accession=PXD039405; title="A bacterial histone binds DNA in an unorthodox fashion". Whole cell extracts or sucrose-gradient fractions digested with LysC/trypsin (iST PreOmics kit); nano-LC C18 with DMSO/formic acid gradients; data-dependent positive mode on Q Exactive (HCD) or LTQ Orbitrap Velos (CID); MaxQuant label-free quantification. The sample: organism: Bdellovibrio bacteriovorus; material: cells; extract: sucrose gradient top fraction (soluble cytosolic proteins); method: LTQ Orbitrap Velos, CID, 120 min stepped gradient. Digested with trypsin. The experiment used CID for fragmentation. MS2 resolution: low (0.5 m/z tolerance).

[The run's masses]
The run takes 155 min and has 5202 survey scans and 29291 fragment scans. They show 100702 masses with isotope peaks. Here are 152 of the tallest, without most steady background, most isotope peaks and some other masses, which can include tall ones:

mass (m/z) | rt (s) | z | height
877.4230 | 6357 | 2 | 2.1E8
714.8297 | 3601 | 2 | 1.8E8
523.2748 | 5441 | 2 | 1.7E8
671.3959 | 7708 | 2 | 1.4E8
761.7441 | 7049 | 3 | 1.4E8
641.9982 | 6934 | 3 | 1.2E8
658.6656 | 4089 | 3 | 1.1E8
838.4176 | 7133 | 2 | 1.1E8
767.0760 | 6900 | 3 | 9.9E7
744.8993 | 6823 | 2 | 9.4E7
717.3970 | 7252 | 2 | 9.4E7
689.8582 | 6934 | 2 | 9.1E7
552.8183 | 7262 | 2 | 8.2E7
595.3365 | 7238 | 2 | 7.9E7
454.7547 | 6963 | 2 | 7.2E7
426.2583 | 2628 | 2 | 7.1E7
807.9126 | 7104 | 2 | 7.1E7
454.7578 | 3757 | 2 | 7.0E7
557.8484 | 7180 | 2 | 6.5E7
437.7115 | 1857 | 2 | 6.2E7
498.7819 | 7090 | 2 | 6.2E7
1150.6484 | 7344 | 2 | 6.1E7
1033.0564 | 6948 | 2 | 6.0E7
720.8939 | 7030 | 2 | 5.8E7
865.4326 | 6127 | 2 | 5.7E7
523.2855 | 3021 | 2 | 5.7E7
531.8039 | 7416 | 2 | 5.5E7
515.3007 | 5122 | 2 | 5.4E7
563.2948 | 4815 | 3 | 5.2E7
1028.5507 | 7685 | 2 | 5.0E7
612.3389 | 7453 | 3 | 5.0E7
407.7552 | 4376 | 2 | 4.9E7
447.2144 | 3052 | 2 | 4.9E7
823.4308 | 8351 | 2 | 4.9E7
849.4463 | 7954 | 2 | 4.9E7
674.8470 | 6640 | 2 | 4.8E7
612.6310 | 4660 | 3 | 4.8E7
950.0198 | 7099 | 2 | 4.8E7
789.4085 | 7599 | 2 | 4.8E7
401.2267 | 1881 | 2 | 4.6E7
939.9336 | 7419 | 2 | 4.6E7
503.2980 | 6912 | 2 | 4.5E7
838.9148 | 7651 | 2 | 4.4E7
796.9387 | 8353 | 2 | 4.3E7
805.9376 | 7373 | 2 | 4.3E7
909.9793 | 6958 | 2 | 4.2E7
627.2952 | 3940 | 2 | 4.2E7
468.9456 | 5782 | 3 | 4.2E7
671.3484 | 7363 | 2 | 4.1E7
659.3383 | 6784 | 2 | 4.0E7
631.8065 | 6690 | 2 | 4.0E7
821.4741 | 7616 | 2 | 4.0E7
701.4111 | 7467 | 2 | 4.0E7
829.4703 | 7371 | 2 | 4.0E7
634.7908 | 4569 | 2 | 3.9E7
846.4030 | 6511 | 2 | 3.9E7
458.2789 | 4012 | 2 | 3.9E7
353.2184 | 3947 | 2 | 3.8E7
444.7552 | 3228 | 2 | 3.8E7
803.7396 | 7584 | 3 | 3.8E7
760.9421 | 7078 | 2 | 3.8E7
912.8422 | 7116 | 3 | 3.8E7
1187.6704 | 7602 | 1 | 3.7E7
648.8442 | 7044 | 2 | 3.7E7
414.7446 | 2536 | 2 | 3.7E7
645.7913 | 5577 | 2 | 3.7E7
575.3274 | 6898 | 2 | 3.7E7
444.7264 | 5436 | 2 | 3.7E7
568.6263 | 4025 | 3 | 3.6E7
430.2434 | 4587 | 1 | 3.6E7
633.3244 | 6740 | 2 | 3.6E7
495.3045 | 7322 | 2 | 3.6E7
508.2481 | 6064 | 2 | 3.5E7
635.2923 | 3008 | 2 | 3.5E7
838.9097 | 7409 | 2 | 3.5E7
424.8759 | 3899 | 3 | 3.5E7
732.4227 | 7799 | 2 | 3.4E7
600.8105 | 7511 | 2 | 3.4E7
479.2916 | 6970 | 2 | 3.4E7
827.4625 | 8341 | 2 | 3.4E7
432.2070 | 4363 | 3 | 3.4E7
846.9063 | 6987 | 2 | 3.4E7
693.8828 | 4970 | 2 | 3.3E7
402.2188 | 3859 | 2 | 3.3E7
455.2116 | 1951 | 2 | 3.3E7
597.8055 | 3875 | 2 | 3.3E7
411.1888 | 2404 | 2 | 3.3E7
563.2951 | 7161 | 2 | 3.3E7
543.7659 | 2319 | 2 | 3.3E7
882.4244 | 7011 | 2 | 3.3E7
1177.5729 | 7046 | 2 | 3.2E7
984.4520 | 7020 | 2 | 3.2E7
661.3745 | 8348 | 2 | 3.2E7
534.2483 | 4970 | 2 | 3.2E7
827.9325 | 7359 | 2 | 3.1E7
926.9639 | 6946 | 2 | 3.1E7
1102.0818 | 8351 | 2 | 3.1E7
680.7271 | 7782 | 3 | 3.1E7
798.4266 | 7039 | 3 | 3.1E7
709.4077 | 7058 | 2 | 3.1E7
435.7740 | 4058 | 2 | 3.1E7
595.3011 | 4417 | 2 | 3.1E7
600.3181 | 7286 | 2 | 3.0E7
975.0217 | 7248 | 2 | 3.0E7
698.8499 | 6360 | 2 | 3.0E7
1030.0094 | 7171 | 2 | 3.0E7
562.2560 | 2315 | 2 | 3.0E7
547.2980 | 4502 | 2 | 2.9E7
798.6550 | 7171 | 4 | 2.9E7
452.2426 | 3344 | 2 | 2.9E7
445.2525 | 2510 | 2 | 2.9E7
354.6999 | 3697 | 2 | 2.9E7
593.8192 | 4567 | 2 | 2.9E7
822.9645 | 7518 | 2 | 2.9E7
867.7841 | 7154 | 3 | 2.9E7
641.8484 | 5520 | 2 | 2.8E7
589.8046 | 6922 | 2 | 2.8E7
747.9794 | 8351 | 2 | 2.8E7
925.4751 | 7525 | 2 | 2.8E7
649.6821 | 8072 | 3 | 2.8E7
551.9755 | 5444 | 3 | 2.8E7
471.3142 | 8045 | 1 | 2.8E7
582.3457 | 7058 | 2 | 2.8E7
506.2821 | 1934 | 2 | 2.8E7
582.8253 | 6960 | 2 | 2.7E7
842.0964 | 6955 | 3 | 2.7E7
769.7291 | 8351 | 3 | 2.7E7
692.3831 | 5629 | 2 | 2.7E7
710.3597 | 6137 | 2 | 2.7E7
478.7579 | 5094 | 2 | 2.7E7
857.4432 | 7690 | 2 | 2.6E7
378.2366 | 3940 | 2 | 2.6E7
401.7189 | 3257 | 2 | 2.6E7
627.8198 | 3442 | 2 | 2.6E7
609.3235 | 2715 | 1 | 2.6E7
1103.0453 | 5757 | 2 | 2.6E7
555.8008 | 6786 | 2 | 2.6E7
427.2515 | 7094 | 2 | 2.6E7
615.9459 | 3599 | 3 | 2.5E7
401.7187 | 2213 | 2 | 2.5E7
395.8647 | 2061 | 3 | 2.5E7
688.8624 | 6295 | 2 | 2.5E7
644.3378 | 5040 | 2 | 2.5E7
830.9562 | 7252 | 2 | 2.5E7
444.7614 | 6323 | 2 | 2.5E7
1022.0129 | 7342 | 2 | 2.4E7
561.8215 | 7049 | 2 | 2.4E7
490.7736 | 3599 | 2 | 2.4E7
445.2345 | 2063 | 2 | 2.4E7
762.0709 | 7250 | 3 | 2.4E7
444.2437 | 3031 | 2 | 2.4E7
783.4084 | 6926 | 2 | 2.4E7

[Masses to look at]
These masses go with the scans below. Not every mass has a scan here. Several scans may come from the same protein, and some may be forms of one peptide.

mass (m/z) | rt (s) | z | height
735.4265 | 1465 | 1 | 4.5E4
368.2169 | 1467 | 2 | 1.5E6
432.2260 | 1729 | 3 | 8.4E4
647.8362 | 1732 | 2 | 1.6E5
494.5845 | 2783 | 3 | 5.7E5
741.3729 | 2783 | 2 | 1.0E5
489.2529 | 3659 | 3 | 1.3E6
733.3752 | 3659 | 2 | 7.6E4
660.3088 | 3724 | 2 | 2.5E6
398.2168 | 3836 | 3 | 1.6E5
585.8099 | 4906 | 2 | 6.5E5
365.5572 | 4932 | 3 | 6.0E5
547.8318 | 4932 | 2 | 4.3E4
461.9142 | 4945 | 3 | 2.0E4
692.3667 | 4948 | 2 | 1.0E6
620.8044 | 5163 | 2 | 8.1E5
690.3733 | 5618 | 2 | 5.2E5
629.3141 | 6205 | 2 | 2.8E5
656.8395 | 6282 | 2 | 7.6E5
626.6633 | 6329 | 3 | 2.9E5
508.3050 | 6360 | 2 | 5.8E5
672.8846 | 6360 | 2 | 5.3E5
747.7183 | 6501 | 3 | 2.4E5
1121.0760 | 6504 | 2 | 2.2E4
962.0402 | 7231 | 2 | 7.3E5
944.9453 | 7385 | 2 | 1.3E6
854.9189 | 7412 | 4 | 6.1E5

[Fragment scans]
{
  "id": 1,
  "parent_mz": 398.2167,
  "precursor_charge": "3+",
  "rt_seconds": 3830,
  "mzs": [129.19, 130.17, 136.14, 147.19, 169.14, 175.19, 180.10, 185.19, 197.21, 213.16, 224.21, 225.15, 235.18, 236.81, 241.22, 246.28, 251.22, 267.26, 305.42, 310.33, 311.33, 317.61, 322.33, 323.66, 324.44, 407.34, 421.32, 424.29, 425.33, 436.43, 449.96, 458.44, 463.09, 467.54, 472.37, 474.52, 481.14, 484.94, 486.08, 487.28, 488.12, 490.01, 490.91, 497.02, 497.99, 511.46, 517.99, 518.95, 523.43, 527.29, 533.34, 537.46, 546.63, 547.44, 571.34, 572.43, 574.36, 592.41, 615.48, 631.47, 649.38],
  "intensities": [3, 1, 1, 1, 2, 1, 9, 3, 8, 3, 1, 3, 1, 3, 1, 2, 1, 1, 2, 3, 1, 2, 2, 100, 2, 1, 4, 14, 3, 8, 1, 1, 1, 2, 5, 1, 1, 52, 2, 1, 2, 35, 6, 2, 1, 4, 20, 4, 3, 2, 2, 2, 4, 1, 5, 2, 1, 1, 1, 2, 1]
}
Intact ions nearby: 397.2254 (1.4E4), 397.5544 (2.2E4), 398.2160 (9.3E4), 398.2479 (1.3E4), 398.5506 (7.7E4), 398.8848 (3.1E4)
Top candidate: unknown

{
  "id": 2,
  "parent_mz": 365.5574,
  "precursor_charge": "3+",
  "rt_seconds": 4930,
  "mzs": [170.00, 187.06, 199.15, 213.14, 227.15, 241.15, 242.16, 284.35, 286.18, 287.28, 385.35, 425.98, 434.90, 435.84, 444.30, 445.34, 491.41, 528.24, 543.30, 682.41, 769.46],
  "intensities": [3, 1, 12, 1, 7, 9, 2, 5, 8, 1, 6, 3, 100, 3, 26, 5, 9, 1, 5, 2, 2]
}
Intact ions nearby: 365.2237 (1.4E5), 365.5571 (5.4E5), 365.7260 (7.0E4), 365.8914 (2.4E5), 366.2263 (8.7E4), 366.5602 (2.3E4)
Top candidate: IIVSDLHLGK
Probability correct: 0.99
Fragment assignments: a2 = 199.15, b2 = 227.15, y8-H2O²⁺ = 425.98, y8²⁺ = 434.90, y9²⁺ = 491.41, b5 = 528.24, y6 = 682.41, y7 = 769.46

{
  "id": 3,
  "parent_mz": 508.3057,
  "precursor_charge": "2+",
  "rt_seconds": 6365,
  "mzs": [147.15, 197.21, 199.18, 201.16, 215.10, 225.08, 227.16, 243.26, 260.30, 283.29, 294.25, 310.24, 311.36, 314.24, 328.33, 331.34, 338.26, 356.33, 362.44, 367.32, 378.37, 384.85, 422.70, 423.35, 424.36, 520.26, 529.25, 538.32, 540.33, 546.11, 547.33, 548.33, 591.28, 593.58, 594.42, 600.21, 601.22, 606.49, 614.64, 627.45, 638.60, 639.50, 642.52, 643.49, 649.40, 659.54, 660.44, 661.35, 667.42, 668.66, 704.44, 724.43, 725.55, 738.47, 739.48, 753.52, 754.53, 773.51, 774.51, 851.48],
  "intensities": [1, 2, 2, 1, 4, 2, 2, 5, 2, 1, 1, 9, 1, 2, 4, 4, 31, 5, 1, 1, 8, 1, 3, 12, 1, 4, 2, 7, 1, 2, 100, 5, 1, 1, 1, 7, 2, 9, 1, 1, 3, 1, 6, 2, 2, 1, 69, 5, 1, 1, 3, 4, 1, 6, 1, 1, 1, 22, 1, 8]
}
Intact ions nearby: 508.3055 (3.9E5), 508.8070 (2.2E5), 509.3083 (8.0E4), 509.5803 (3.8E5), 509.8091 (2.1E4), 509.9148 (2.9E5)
Top candidate: ELILSEALK
Probability correct: 0.99
Fragment assignments: y2 = 260.30, a3 = 328.33, y3 = 331.34, b3-H2O = 338.26, b3 = 356.33, b5-H2O = 538.32, y5 = 547.33, y5 13C = 548.33, y6-H2O = 642.52, y6 = 660.44, y6 13C = 661.35, b7-H2O = 738.47, b7-H2O 13C = 739.48, y7 = 773.51, y7 13C = 774.51, b8-H2O = 851.48

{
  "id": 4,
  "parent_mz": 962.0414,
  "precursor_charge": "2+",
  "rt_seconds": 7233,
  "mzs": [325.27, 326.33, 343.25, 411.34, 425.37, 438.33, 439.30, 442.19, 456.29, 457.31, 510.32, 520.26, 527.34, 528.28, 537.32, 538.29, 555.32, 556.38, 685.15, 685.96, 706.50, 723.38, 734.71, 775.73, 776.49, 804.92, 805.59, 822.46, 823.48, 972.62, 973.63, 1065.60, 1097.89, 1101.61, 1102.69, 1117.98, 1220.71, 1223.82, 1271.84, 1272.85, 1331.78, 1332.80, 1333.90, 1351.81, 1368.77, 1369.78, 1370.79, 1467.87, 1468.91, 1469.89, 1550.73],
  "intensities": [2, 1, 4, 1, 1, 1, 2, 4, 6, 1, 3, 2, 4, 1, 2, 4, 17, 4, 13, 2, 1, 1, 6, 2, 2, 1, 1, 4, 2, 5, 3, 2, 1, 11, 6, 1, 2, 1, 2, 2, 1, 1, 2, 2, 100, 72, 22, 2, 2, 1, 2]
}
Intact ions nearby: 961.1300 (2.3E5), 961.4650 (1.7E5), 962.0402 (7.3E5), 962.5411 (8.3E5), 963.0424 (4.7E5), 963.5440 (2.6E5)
Top candidate: unassigned

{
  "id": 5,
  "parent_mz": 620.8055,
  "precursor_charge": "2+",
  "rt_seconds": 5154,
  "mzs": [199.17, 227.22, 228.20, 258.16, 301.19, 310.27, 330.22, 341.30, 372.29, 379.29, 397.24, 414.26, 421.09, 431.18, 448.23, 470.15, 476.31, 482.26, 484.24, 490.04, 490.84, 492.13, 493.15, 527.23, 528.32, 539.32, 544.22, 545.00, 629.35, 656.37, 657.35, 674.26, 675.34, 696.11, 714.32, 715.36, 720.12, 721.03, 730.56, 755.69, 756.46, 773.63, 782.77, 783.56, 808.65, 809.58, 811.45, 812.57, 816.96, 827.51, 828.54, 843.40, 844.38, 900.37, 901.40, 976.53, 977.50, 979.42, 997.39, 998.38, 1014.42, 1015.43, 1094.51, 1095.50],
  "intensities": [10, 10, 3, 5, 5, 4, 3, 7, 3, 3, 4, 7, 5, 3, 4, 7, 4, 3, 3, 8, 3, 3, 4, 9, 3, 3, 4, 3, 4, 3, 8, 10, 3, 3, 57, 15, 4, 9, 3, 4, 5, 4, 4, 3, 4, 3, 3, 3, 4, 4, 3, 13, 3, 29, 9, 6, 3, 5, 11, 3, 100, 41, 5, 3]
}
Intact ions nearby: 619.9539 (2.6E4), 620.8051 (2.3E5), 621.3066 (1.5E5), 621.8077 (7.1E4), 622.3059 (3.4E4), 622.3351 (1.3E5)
Top candidate: IINGEFPC(cam)YK
Probability correct: 0.99
Fragment assignments: a2 = 199.17, b2 = 227.22, y2 = 310.27, b3 = 341.30, y3 = 470.15, b5 = 527.23, b5 13C = 528.32, b6-H2O = 656.37, b6-NH3 = 657.35, b6 = 674.26, b6 13C = 675.34, y5 = 714.32, y5 13C = 715.36, y6 = 843.40, y6 13C = 844.38, y7 = 900.37, y7 13C = 901.40, y8-NH3 = 997.39, y8-NH3 13C = 998.38, y8 = 1014.42, y8 13C = 1015.43, b9 = 1094.51, b9 13C = 1095.50

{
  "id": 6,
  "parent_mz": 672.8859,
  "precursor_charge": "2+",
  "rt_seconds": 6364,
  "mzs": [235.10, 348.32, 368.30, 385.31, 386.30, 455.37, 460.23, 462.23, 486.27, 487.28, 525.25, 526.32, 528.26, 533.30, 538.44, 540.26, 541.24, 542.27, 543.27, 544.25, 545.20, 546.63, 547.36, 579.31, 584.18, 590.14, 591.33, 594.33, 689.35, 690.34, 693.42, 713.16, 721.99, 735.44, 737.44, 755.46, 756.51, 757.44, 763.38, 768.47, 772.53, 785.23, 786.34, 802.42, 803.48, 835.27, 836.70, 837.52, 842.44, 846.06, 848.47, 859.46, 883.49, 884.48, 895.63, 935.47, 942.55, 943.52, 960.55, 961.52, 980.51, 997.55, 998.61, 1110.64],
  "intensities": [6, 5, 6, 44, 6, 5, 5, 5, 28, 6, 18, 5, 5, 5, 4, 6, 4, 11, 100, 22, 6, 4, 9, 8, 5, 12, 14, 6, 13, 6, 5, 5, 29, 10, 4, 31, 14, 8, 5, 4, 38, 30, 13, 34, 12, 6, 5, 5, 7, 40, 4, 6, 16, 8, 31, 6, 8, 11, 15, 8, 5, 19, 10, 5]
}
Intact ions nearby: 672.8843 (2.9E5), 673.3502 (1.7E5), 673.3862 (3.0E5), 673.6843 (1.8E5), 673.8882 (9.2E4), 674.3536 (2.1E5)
Top candidate: AYLNQVIGTPIR
Probability correct: 0.99
Fragment assignments: b2 = 235.10, b3 = 348.32, y3-NH3 = 368.30, y3 = 385.31, y3 13C = 386.30, b4 = 462.23, y4 = 486.27, y4 13C = 487.28, y5-H2O = 525.25, y5 = 543.27, y5 13C = 544.25, b5 = 590.14, b6 = 689.35, b6 13C = 690.34, y7-H2O = 737.44, y7 = 755.46, y7 13C = 756.51, b7 = 802.42, b7 13C = 803.48, b8-NH3 = 842.44, b8 = 859.46, y8 = 883.49, y8 13C = 884.48, b9-H2O = 942.55, b9-NH3 = 943.52, b9 = 960.55, b9 13C = 961.52, y9-NH3 = 980.51, y9 = 997.55, y9 13C = 998.61, y10 = 1110.64

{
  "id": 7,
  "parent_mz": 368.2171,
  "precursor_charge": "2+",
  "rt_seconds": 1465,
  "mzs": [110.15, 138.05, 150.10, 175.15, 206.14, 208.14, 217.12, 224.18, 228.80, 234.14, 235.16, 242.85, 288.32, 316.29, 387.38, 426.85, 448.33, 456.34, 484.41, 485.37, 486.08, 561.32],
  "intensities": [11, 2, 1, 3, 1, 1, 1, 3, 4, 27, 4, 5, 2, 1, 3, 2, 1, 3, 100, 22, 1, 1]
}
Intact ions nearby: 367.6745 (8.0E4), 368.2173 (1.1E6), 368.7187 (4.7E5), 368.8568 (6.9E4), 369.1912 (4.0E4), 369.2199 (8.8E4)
Top candidate: GGHPVIR
Probability correct: 0.98
Fragment assignments: imm(H) = 110.15, y1 = 175.15, a3 = 224.18, b3-H2O = 234.14, y4²⁺ = 242.85, y2 = 288.32, y3 = 387.38, b5 = 448.33, y4 = 484.41, y4 13C = 485.37

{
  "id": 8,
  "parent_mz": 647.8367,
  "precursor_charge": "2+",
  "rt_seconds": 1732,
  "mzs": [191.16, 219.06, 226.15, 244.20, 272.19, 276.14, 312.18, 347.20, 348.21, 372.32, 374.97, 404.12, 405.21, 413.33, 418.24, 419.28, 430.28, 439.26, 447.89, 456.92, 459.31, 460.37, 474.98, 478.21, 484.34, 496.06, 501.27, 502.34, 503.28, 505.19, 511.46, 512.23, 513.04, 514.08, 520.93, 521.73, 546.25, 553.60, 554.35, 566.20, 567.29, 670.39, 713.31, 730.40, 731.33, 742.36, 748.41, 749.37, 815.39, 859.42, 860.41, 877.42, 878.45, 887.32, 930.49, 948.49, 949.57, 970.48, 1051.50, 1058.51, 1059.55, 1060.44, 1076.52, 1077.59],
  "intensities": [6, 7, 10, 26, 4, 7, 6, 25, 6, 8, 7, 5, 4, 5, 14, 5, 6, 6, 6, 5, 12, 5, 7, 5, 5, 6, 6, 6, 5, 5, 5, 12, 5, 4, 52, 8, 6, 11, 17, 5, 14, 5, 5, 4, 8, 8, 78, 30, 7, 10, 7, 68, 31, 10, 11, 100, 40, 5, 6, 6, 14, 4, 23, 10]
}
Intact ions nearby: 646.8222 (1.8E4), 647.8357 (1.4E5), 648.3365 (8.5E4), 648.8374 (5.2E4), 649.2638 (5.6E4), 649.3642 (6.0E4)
Top candidate: AFQAETTSSKPK
Probability correct: 0.99
Fragment assignments: a2 = 191.16, b2 = 219.06, y2-H2O = 226.15, y2 = 244.20, b3 = 347.20, y3 = 372.32, b4 = 418.24, b4 13C = 419.28, y8²⁺ = 439.26, y4 = 459.31, y4 13C = 460.37, y5 = 546.25, y7-H2O = 730.40, b7-H2O = 731.33, y7 = 748.41, b7 = 749.37, y8-H2O = 859.42, y8 = 877.42, y8 13C = 878.45, y9-H2O = 930.49, y9 = 948.49, y9 13C = 949.57, b10 = 1051.50, y10-H2O = 1058.51, y10-NH3 = 1059.55, y10-NH3 13C = 1060.44, y10 = 1076.52, y10 13C = 1077.59

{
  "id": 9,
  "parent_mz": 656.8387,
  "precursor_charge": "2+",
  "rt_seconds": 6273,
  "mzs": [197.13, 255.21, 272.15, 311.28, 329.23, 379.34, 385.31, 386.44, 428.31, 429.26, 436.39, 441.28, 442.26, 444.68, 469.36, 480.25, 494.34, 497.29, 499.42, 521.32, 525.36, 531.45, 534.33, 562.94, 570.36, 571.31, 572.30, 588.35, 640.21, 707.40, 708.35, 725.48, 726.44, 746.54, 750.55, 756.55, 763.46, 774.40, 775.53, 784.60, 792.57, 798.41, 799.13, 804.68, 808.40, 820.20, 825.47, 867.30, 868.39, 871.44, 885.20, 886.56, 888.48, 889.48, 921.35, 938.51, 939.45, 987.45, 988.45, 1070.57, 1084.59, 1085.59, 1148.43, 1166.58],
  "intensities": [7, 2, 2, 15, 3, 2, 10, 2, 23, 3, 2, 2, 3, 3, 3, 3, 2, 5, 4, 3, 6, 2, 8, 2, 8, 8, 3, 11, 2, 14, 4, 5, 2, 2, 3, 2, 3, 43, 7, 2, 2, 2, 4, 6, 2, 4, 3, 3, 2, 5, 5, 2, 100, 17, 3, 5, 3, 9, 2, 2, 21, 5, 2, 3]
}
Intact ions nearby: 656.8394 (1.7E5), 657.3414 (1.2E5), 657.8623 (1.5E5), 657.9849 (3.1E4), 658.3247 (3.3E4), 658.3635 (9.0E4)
Top candidate: EVPVNWC(cam)PALK
Probability correct: 0.99
Fragment assignments: y4 = 428.31, y4 13C = 429.26, y8²⁺ = 494.34, b5-H2O = 521.32, y5-H2O = 570.36, y5-NH3 = 571.31, y5-NH3 13C = 572.30, y5 = 588.35, b6-H2O = 707.40, b6 = 725.48, b6 13C = 726.44, y6 = 774.40, y6 13C = 775.53, y7-NH3 = 871.44, y7 = 888.48, y7 13C = 889.48, y8 = 987.45, y8 13C = 988.45, y9 = 1084.59, y9 13C = 1085.59

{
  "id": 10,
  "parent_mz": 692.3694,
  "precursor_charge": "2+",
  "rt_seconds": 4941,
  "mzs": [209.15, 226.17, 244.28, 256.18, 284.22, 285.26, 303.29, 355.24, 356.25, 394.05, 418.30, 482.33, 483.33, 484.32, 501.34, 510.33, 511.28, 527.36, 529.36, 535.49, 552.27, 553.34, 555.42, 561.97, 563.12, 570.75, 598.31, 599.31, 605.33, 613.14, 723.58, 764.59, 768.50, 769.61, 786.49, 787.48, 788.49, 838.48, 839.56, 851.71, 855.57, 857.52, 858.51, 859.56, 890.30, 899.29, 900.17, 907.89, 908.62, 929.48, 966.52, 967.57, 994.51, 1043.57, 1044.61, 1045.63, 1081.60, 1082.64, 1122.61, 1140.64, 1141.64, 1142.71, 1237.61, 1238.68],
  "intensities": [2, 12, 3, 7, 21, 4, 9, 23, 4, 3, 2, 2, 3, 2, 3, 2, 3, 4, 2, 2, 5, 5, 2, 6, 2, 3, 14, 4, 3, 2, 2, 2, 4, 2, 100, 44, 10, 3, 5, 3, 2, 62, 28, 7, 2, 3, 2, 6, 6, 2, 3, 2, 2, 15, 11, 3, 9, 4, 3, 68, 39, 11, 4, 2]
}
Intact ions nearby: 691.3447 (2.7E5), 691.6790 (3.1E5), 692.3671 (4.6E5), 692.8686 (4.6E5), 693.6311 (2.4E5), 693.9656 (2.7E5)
Top candidate: DKPWAPTGIDGVK
Probability correct: 0.99
Fragment assignments: b2-H2O = 226.17, b2 = 244.28, y3 = 303.29, y4 = 418.30, b4-NH3 = 510.33, b4 = 527.36, b5 = 598.31, b5 13C = 599.31, y8 = 786.49, y8 13C = 787.48, y9-H2O = 839.56, y9 = 857.52, y9 13C = 858.51, b9 = 966.52, b9 13C = 967.57, y10 = 1043.57, y10 13C = 1044.61, b10 = 1081.60, b10 13C = 1082.64, y11-H2O = 1122.61, y11 = 1140.64, y11 13C = 1141.64, b12 = 1237.61, b12 13C = 1238.68

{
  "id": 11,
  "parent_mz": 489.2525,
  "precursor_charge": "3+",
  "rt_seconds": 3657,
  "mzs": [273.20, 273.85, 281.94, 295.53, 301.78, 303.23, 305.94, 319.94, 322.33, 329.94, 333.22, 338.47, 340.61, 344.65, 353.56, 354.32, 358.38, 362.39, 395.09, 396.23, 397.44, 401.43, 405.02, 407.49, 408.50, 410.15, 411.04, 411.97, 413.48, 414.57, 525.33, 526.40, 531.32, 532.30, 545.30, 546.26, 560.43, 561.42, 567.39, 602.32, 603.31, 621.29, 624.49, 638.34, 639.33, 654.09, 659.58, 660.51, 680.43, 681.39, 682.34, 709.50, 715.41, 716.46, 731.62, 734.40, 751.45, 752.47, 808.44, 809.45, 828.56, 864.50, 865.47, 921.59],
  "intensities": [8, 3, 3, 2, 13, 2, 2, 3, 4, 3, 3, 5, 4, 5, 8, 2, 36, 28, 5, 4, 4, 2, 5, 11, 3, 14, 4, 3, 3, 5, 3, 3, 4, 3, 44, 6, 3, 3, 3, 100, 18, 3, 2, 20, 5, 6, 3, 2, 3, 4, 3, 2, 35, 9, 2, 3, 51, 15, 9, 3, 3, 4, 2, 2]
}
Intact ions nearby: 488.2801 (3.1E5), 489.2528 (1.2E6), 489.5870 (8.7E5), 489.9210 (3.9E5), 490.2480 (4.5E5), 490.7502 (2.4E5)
Top candidate: LAHQGMILGPDGEK
Probability correct: 0.99
Fragment assignments: y5²⁺ = 273.20, y6²⁺ = 301.78, b3 = 322.33, y3 = 333.22, y7²⁺ = 358.38, y5 = 545.30, y5 13C = 546.26, b11²⁺ = 567.39, y6 = 602.32, y6 13C = 603.31, b6-NH3 = 621.29, b6 = 638.34, b6 13C = 639.33, y7 = 715.41, y7 13C = 716.46, b7 = 751.45, b7 13C = 752.47, y8 = 828.56, b8 = 864.50, b8 13C = 865.47, b9 = 921.59

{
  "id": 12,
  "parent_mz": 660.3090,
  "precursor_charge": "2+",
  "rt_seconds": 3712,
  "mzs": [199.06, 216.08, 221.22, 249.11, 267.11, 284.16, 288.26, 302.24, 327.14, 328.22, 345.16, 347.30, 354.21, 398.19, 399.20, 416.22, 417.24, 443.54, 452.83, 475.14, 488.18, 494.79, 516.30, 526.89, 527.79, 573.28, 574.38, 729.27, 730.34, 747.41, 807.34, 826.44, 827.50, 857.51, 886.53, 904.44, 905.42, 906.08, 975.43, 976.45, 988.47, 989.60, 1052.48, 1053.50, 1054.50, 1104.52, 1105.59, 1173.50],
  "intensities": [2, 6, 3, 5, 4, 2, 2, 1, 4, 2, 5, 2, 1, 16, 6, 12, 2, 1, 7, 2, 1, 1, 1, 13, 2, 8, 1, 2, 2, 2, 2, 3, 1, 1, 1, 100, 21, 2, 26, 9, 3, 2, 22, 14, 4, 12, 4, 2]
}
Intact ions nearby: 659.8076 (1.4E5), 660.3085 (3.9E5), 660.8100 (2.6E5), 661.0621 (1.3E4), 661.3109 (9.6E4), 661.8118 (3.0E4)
Top candidate: NTEAPFSPEAEK
Probability correct: 0.99
Fragment assignments: b2-NH3 = 199.06, b2 = 216.08, b3-H2O = 327.14, b3 = 345.16, b4-H2O = 398.19, b4 = 416.22, b4 13C = 417.24, y8²⁺ = 452.83, y5 = 573.28, y5 13C = 574.38, y7 = 807.34, b8-H2O = 826.44, b8-H2O 13C = 827.50, y8 = 904.44, y8 13C = 905.42, y9 = 975.43, y9 13C = 976.45, y10 = 1104.52, y10 13C = 1105.59, b11 = 1173.50

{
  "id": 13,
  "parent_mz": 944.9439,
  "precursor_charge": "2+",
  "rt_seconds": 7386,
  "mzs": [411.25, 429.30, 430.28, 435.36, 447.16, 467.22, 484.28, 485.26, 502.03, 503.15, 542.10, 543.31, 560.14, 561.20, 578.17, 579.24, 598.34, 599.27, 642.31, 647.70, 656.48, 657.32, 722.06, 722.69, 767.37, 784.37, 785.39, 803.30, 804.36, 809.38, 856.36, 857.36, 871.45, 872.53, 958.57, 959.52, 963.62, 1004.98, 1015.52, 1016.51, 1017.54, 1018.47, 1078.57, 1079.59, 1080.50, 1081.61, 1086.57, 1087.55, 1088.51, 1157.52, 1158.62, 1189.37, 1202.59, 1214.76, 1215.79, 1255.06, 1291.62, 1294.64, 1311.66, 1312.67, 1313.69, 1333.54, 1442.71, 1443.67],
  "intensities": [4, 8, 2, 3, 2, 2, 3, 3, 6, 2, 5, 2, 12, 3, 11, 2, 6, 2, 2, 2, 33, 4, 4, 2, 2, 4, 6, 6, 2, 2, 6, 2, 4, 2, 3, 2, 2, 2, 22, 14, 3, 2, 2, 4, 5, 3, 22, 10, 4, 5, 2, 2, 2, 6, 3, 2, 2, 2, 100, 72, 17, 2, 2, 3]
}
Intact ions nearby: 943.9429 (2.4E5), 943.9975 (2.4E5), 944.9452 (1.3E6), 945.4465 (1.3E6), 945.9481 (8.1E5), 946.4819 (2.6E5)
Top candidate: ITDTM(ox)PGAAGSSWYFLR
Probability correct: 0.99
Fragment assignments: y3 = 435.36, b5-H2O = 560.14, b5 = 578.17, b5 13C = 579.24, y4 = 598.34, y4 13C = 599.27, y12²⁺ = 656.48, y5 = 784.37, b8-H2O = 785.39, b8 = 803.30, b8 13C = 804.36, b9-H2O = 856.36, b9-H2O 13C = 857.36, y6 = 871.45, y6 13C = 872.53, y7 = 958.57, y7 13C = 959.52, y8 = 1015.52, y8 13C = 1016.51, b11 = 1018.47, y9 = 1086.57, y9 13C = 1087.55, y10 = 1157.52, y10 13C = 1158.62, b13 = 1291.62, y12-NH3 = 1294.64, y12 = 1311.66, y12 13C = 1312.67

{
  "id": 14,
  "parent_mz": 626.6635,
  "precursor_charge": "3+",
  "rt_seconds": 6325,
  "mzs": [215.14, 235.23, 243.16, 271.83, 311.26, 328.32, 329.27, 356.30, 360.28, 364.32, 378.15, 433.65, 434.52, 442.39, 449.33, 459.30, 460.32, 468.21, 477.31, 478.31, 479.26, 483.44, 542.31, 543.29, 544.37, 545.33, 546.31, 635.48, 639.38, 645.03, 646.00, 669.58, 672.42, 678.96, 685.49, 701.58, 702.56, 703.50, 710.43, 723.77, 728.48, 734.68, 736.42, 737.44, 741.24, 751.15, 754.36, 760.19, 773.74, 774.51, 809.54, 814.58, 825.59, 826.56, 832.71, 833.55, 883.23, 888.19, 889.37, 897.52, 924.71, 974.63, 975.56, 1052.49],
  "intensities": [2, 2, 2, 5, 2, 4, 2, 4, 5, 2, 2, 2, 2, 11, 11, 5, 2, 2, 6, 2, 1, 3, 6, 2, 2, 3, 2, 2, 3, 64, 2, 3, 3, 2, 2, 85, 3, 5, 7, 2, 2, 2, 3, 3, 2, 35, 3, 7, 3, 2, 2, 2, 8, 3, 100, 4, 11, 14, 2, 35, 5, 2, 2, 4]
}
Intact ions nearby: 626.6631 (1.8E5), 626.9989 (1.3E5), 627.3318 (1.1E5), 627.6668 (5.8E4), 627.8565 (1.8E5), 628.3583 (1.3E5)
Top candidate: LTYVLIEYPEDGGRPR
Probability correct: 0.99
Fragment assignments: y4²⁺ = 243.16, y5²⁺ = 271.83, b3-H2O = 360.28, b3 = 378.15, y8²⁺ = 442.39, a4 = 449.33, b4-H2O = 459.30, b4-H2O 13C = 460.32, b4 = 477.31, b4 13C = 478.31, y5 = 542.31, y5 13C = 543.29, y6-H2O = 639.38, y11²⁺ = 645.03, b6-H2O = 685.49, y12²⁺ = 701.58, b6 = 703.50, y13²⁺ = 751.15, y14²⁺ = 832.71, y15²⁺ = 883.23

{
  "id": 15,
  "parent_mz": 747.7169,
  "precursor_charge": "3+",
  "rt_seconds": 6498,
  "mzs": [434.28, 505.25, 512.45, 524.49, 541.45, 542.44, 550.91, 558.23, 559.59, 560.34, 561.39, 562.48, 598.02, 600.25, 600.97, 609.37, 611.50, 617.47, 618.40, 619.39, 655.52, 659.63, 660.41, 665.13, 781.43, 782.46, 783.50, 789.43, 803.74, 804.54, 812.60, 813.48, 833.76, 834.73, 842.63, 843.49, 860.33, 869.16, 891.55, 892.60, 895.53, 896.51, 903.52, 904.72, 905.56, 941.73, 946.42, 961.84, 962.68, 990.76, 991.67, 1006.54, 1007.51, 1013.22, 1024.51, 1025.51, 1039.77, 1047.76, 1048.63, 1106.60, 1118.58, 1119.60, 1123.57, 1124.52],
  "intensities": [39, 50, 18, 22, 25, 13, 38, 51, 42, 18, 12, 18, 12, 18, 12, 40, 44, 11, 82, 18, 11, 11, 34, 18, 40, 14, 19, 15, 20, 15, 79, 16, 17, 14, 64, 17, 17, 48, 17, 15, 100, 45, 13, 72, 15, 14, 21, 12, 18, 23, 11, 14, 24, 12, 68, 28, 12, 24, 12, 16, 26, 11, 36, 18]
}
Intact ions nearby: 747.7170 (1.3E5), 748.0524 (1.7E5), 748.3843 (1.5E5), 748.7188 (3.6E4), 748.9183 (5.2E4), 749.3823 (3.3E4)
Top candidate: KITSQPQYTAVENYIADTAK
Probability correct: 0.99
Fragment assignments: y4 = 434.28, y5 = 505.25, b9²⁺ = 524.49, b10-H2O²⁺ = 550.91, b5 = 558.23, y10²⁺ = 562.48, y11²⁺ = 598.02, b11²⁺ = 609.37, y6 = 618.40, y6 13C = 619.39, y7 = 781.43, y7 13C = 782.46, b7 = 783.50, b14²⁺ = 812.60, y15²⁺ = 842.63, b15²⁺ = 869.16, y8 = 895.53, y8 13C = 896.51, b16²⁺ = 904.72, b8 = 946.42, y9-H2O = 1006.54, y9-NH3 = 1007.51, y9 = 1024.51, y9 13C = 1025.51, b10 = 1118.58, b10 13C = 1119.60, y10 = 1123.57, y10 13C = 1124.52

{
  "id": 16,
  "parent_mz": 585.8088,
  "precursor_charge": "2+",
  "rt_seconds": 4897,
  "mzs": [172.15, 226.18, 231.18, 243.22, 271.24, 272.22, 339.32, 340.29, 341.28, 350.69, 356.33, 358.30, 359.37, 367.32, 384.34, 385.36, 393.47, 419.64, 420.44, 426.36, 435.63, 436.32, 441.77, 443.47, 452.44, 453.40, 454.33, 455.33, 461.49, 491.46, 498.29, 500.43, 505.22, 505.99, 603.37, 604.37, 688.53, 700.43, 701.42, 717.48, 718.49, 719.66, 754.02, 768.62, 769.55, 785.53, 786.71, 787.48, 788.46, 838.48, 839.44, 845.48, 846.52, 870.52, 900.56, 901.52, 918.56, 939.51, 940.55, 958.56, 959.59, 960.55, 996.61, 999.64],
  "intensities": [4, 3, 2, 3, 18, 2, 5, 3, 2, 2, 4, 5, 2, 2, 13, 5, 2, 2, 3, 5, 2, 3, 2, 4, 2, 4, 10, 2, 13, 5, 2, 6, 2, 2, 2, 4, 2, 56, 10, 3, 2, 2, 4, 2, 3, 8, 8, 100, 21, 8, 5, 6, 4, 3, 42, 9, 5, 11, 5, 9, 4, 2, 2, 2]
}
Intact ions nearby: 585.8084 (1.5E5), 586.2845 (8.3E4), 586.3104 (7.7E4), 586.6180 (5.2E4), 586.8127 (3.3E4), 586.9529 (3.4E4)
Top candidate: GNVISPEDIAR
Probability correct: 0.99
Fragment assignments: b2 = 172.15, a3 = 243.22, b3 = 271.24, a4 = 356.33, b4-NH3 = 367.32, b4 = 384.34, b4 13C = 385.36, b5-H2O = 453.40, b5-NH3 = 454.33, b5-NH3 13C = 455.33, y9²⁺ = 500.43, y6 = 700.43, y6 13C = 701.42, y7-H2O = 769.55, y7 = 787.48, y7 13C = 788.46, y8 = 900.56, y8 13C = 901.52, b10 = 996.61, y9 = 999.64

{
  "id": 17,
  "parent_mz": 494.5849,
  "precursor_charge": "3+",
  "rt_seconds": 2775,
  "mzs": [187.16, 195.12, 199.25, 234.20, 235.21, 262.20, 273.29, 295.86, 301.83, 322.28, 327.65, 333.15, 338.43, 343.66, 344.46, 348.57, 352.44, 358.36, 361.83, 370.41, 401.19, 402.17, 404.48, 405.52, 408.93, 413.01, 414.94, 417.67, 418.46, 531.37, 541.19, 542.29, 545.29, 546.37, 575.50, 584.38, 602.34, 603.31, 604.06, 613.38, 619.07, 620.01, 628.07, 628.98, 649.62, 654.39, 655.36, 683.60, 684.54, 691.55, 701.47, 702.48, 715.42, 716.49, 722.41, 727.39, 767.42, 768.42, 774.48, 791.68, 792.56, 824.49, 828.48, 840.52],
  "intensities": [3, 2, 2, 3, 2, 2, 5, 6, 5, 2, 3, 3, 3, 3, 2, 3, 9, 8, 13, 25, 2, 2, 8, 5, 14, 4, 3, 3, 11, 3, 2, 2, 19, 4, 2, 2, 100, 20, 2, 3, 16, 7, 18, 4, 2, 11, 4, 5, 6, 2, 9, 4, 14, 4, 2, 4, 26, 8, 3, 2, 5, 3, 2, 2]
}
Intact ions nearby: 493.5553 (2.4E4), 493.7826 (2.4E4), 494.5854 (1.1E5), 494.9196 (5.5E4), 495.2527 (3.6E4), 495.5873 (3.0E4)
Relative to scan 11, the neutral mass is about 16.00 Da heavier. Shared peaks include that scan's b3, y3, y5, y6, y7, y7²⁺ and y8. Shifted by that mass: that scan's b6 to 654.39, b7 to 767.42.
Top candidate: LAHQGM(ox)ILGPDGEK
Probability correct: 0.99
Fragment assignments: b3 = 322.28, y3 = 333.15, y7²⁺ = 358.36, y5 = 545.29, y5 13C = 546.37, y6 = 602.34, y6 13C = 603.31, b6 = 654.39, b6 13C = 655.36, y7 = 715.42, y7 13C = 716.49, b7 = 767.42, b7 13C = 768.42, y8 = 828.48

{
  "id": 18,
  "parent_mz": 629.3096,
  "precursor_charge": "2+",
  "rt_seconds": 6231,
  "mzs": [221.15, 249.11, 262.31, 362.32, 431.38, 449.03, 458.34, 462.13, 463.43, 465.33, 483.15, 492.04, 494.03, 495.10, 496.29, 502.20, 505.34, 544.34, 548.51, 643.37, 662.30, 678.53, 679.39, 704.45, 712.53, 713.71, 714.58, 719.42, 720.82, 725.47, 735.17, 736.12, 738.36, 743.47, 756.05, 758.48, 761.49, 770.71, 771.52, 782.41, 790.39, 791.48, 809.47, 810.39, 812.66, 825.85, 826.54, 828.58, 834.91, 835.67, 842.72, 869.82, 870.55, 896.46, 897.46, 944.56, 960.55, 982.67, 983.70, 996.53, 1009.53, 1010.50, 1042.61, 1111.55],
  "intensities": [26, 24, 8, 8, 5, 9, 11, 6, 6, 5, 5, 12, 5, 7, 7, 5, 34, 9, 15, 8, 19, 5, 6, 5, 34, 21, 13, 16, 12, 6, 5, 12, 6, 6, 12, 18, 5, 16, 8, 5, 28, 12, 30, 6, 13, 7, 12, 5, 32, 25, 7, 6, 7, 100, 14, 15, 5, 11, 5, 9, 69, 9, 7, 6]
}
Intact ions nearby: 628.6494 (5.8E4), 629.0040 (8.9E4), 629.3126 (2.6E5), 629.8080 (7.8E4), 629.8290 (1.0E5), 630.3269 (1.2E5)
Top candidate: TFISFM(ox)GPVDK
Probability correct: 0.99
Fragment assignments: a2 = 221.15, b2 = 249.11, y2 = 262.31, b3 = 362.32, b4-H2O = 431.38, y8²⁺ = 449.03, y4 = 458.34, y9²⁺ = 505.34, y6 = 662.30, b6-H2O = 725.47, b6 = 743.47, b7-H2O = 782.41, y7 = 809.47, y7 13C = 810.39, y8 = 896.46, b8 = 897.46, b9 = 996.53, y9 = 1009.53, y9 13C = 1010.50, b10 = 1111.55

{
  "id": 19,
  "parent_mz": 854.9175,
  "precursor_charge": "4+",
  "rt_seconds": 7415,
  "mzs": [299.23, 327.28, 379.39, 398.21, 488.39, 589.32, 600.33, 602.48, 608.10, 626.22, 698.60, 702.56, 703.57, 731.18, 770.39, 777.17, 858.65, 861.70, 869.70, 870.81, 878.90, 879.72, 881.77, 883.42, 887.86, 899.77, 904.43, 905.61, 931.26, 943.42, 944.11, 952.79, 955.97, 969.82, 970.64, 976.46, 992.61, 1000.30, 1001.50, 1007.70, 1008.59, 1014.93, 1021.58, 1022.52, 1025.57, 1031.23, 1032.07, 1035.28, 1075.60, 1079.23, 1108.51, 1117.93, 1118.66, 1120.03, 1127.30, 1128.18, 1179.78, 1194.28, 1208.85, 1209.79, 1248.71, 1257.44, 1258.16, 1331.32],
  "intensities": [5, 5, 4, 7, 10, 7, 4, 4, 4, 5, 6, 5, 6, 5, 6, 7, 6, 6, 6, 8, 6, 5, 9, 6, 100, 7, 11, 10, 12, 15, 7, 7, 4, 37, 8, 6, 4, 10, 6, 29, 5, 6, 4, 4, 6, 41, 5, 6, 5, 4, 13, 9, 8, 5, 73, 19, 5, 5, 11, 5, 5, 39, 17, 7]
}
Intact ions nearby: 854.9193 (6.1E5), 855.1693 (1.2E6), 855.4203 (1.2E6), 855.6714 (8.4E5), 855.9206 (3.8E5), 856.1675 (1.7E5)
Top candidate: YYALDMFPYPSASGLHVGHMASYTPGDIISR
Probability correct: 0.90
Fragment assignments: a2 = 299.23, b2 = 327.28, b3 = 398.21, y4 = 488.39, b5 = 626.22, y8 = 858.65, y25³⁺ or b24³⁺ = 887.86, b7 = 904.43, y26³⁺ = 931.26, y18²⁺ = 955.97, y27³⁺ = 969.82, y9 = 1021.58, y29³⁺ = 1031.23, y20²⁺ = 1035.28, y10 = 1108.51, y22²⁺ = 1127.30, y11 = 1179.78, y23²⁺ = 1208.85, y24²⁺ = 1257.44

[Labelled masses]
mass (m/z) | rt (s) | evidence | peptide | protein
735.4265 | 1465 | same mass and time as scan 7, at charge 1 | GGHPVIR | leuS
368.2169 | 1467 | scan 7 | GGHPVIR | leuS
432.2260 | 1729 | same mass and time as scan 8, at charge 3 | AFQAETTSSKPK | leuS
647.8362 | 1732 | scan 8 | AFQAETTSSKPK | leuS
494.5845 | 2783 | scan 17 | LAHQGM(ox)ILGPDGEK | leuS
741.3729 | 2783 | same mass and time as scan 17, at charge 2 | LAHQGM(ox)ILGPDGEK | leuS
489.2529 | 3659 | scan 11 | LAHQGMILGPDGEK | leuS
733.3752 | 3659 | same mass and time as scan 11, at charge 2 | LAHQGMILGPDGEK | leuS
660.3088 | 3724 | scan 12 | NTEAPFSPEAEK | leuS
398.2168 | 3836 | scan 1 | not assigned | -
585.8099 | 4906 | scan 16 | GNVISPEDIAR | leuS
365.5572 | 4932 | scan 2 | IIVSDLHLGK | Uncharacterized protein (Q6MPV0)
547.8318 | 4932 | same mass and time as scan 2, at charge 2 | IIVSDLHLGK | Uncharacterized protein (Q6MPV0)
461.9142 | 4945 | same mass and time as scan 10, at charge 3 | DKPWAPTGIDGVK | leuS
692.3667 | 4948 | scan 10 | DKPWAPTGIDGVK | leuS
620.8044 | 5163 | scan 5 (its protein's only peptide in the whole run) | IINGEFPC(cam)YK | HIT family hydrolases (Q6MQA8) (rests on one peptide)
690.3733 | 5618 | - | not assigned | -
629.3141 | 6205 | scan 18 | TFISFM(ox)GPVDK | leuS
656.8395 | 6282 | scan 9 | EVPVNWC(cam)PALK | leuS
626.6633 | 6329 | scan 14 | LTYVLIEYPEDGGRPR | Uncharacterized protein (Q6MPV0)
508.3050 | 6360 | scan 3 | ELILSEALK | truB
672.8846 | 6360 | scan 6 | AYLNQVIGTPIR | Uncharacterized protein (Q6MPV0)
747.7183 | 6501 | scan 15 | KITSQPQYTAVENYIADTAK | leuS
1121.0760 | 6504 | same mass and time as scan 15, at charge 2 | KITSQPQYTAVENYIADTAK | leuS
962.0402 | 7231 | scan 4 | not assigned | -
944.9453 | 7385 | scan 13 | ITDTM(ox)PGAAGSSWYFLR | a variant or close relative of leuS
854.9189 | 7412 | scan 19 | YYALDMFPYPSASGLHVGHMASYTPGDIISR | leuS

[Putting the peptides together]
- Scans 2, 6 and 14: 3 peptides of Uncharacterized protein (Bd0740, Q6MPV0). These scans cover residues 26-35, 149-160 and 345-360 of its 379 residues.
- Scans 7, 8, 9, 10, 11, 12, 13, 15, 16, 17, 18 and 19: 11 peptides of Leucine--tRNA ligase (leuS, Q6MQU3) or of its close relatives.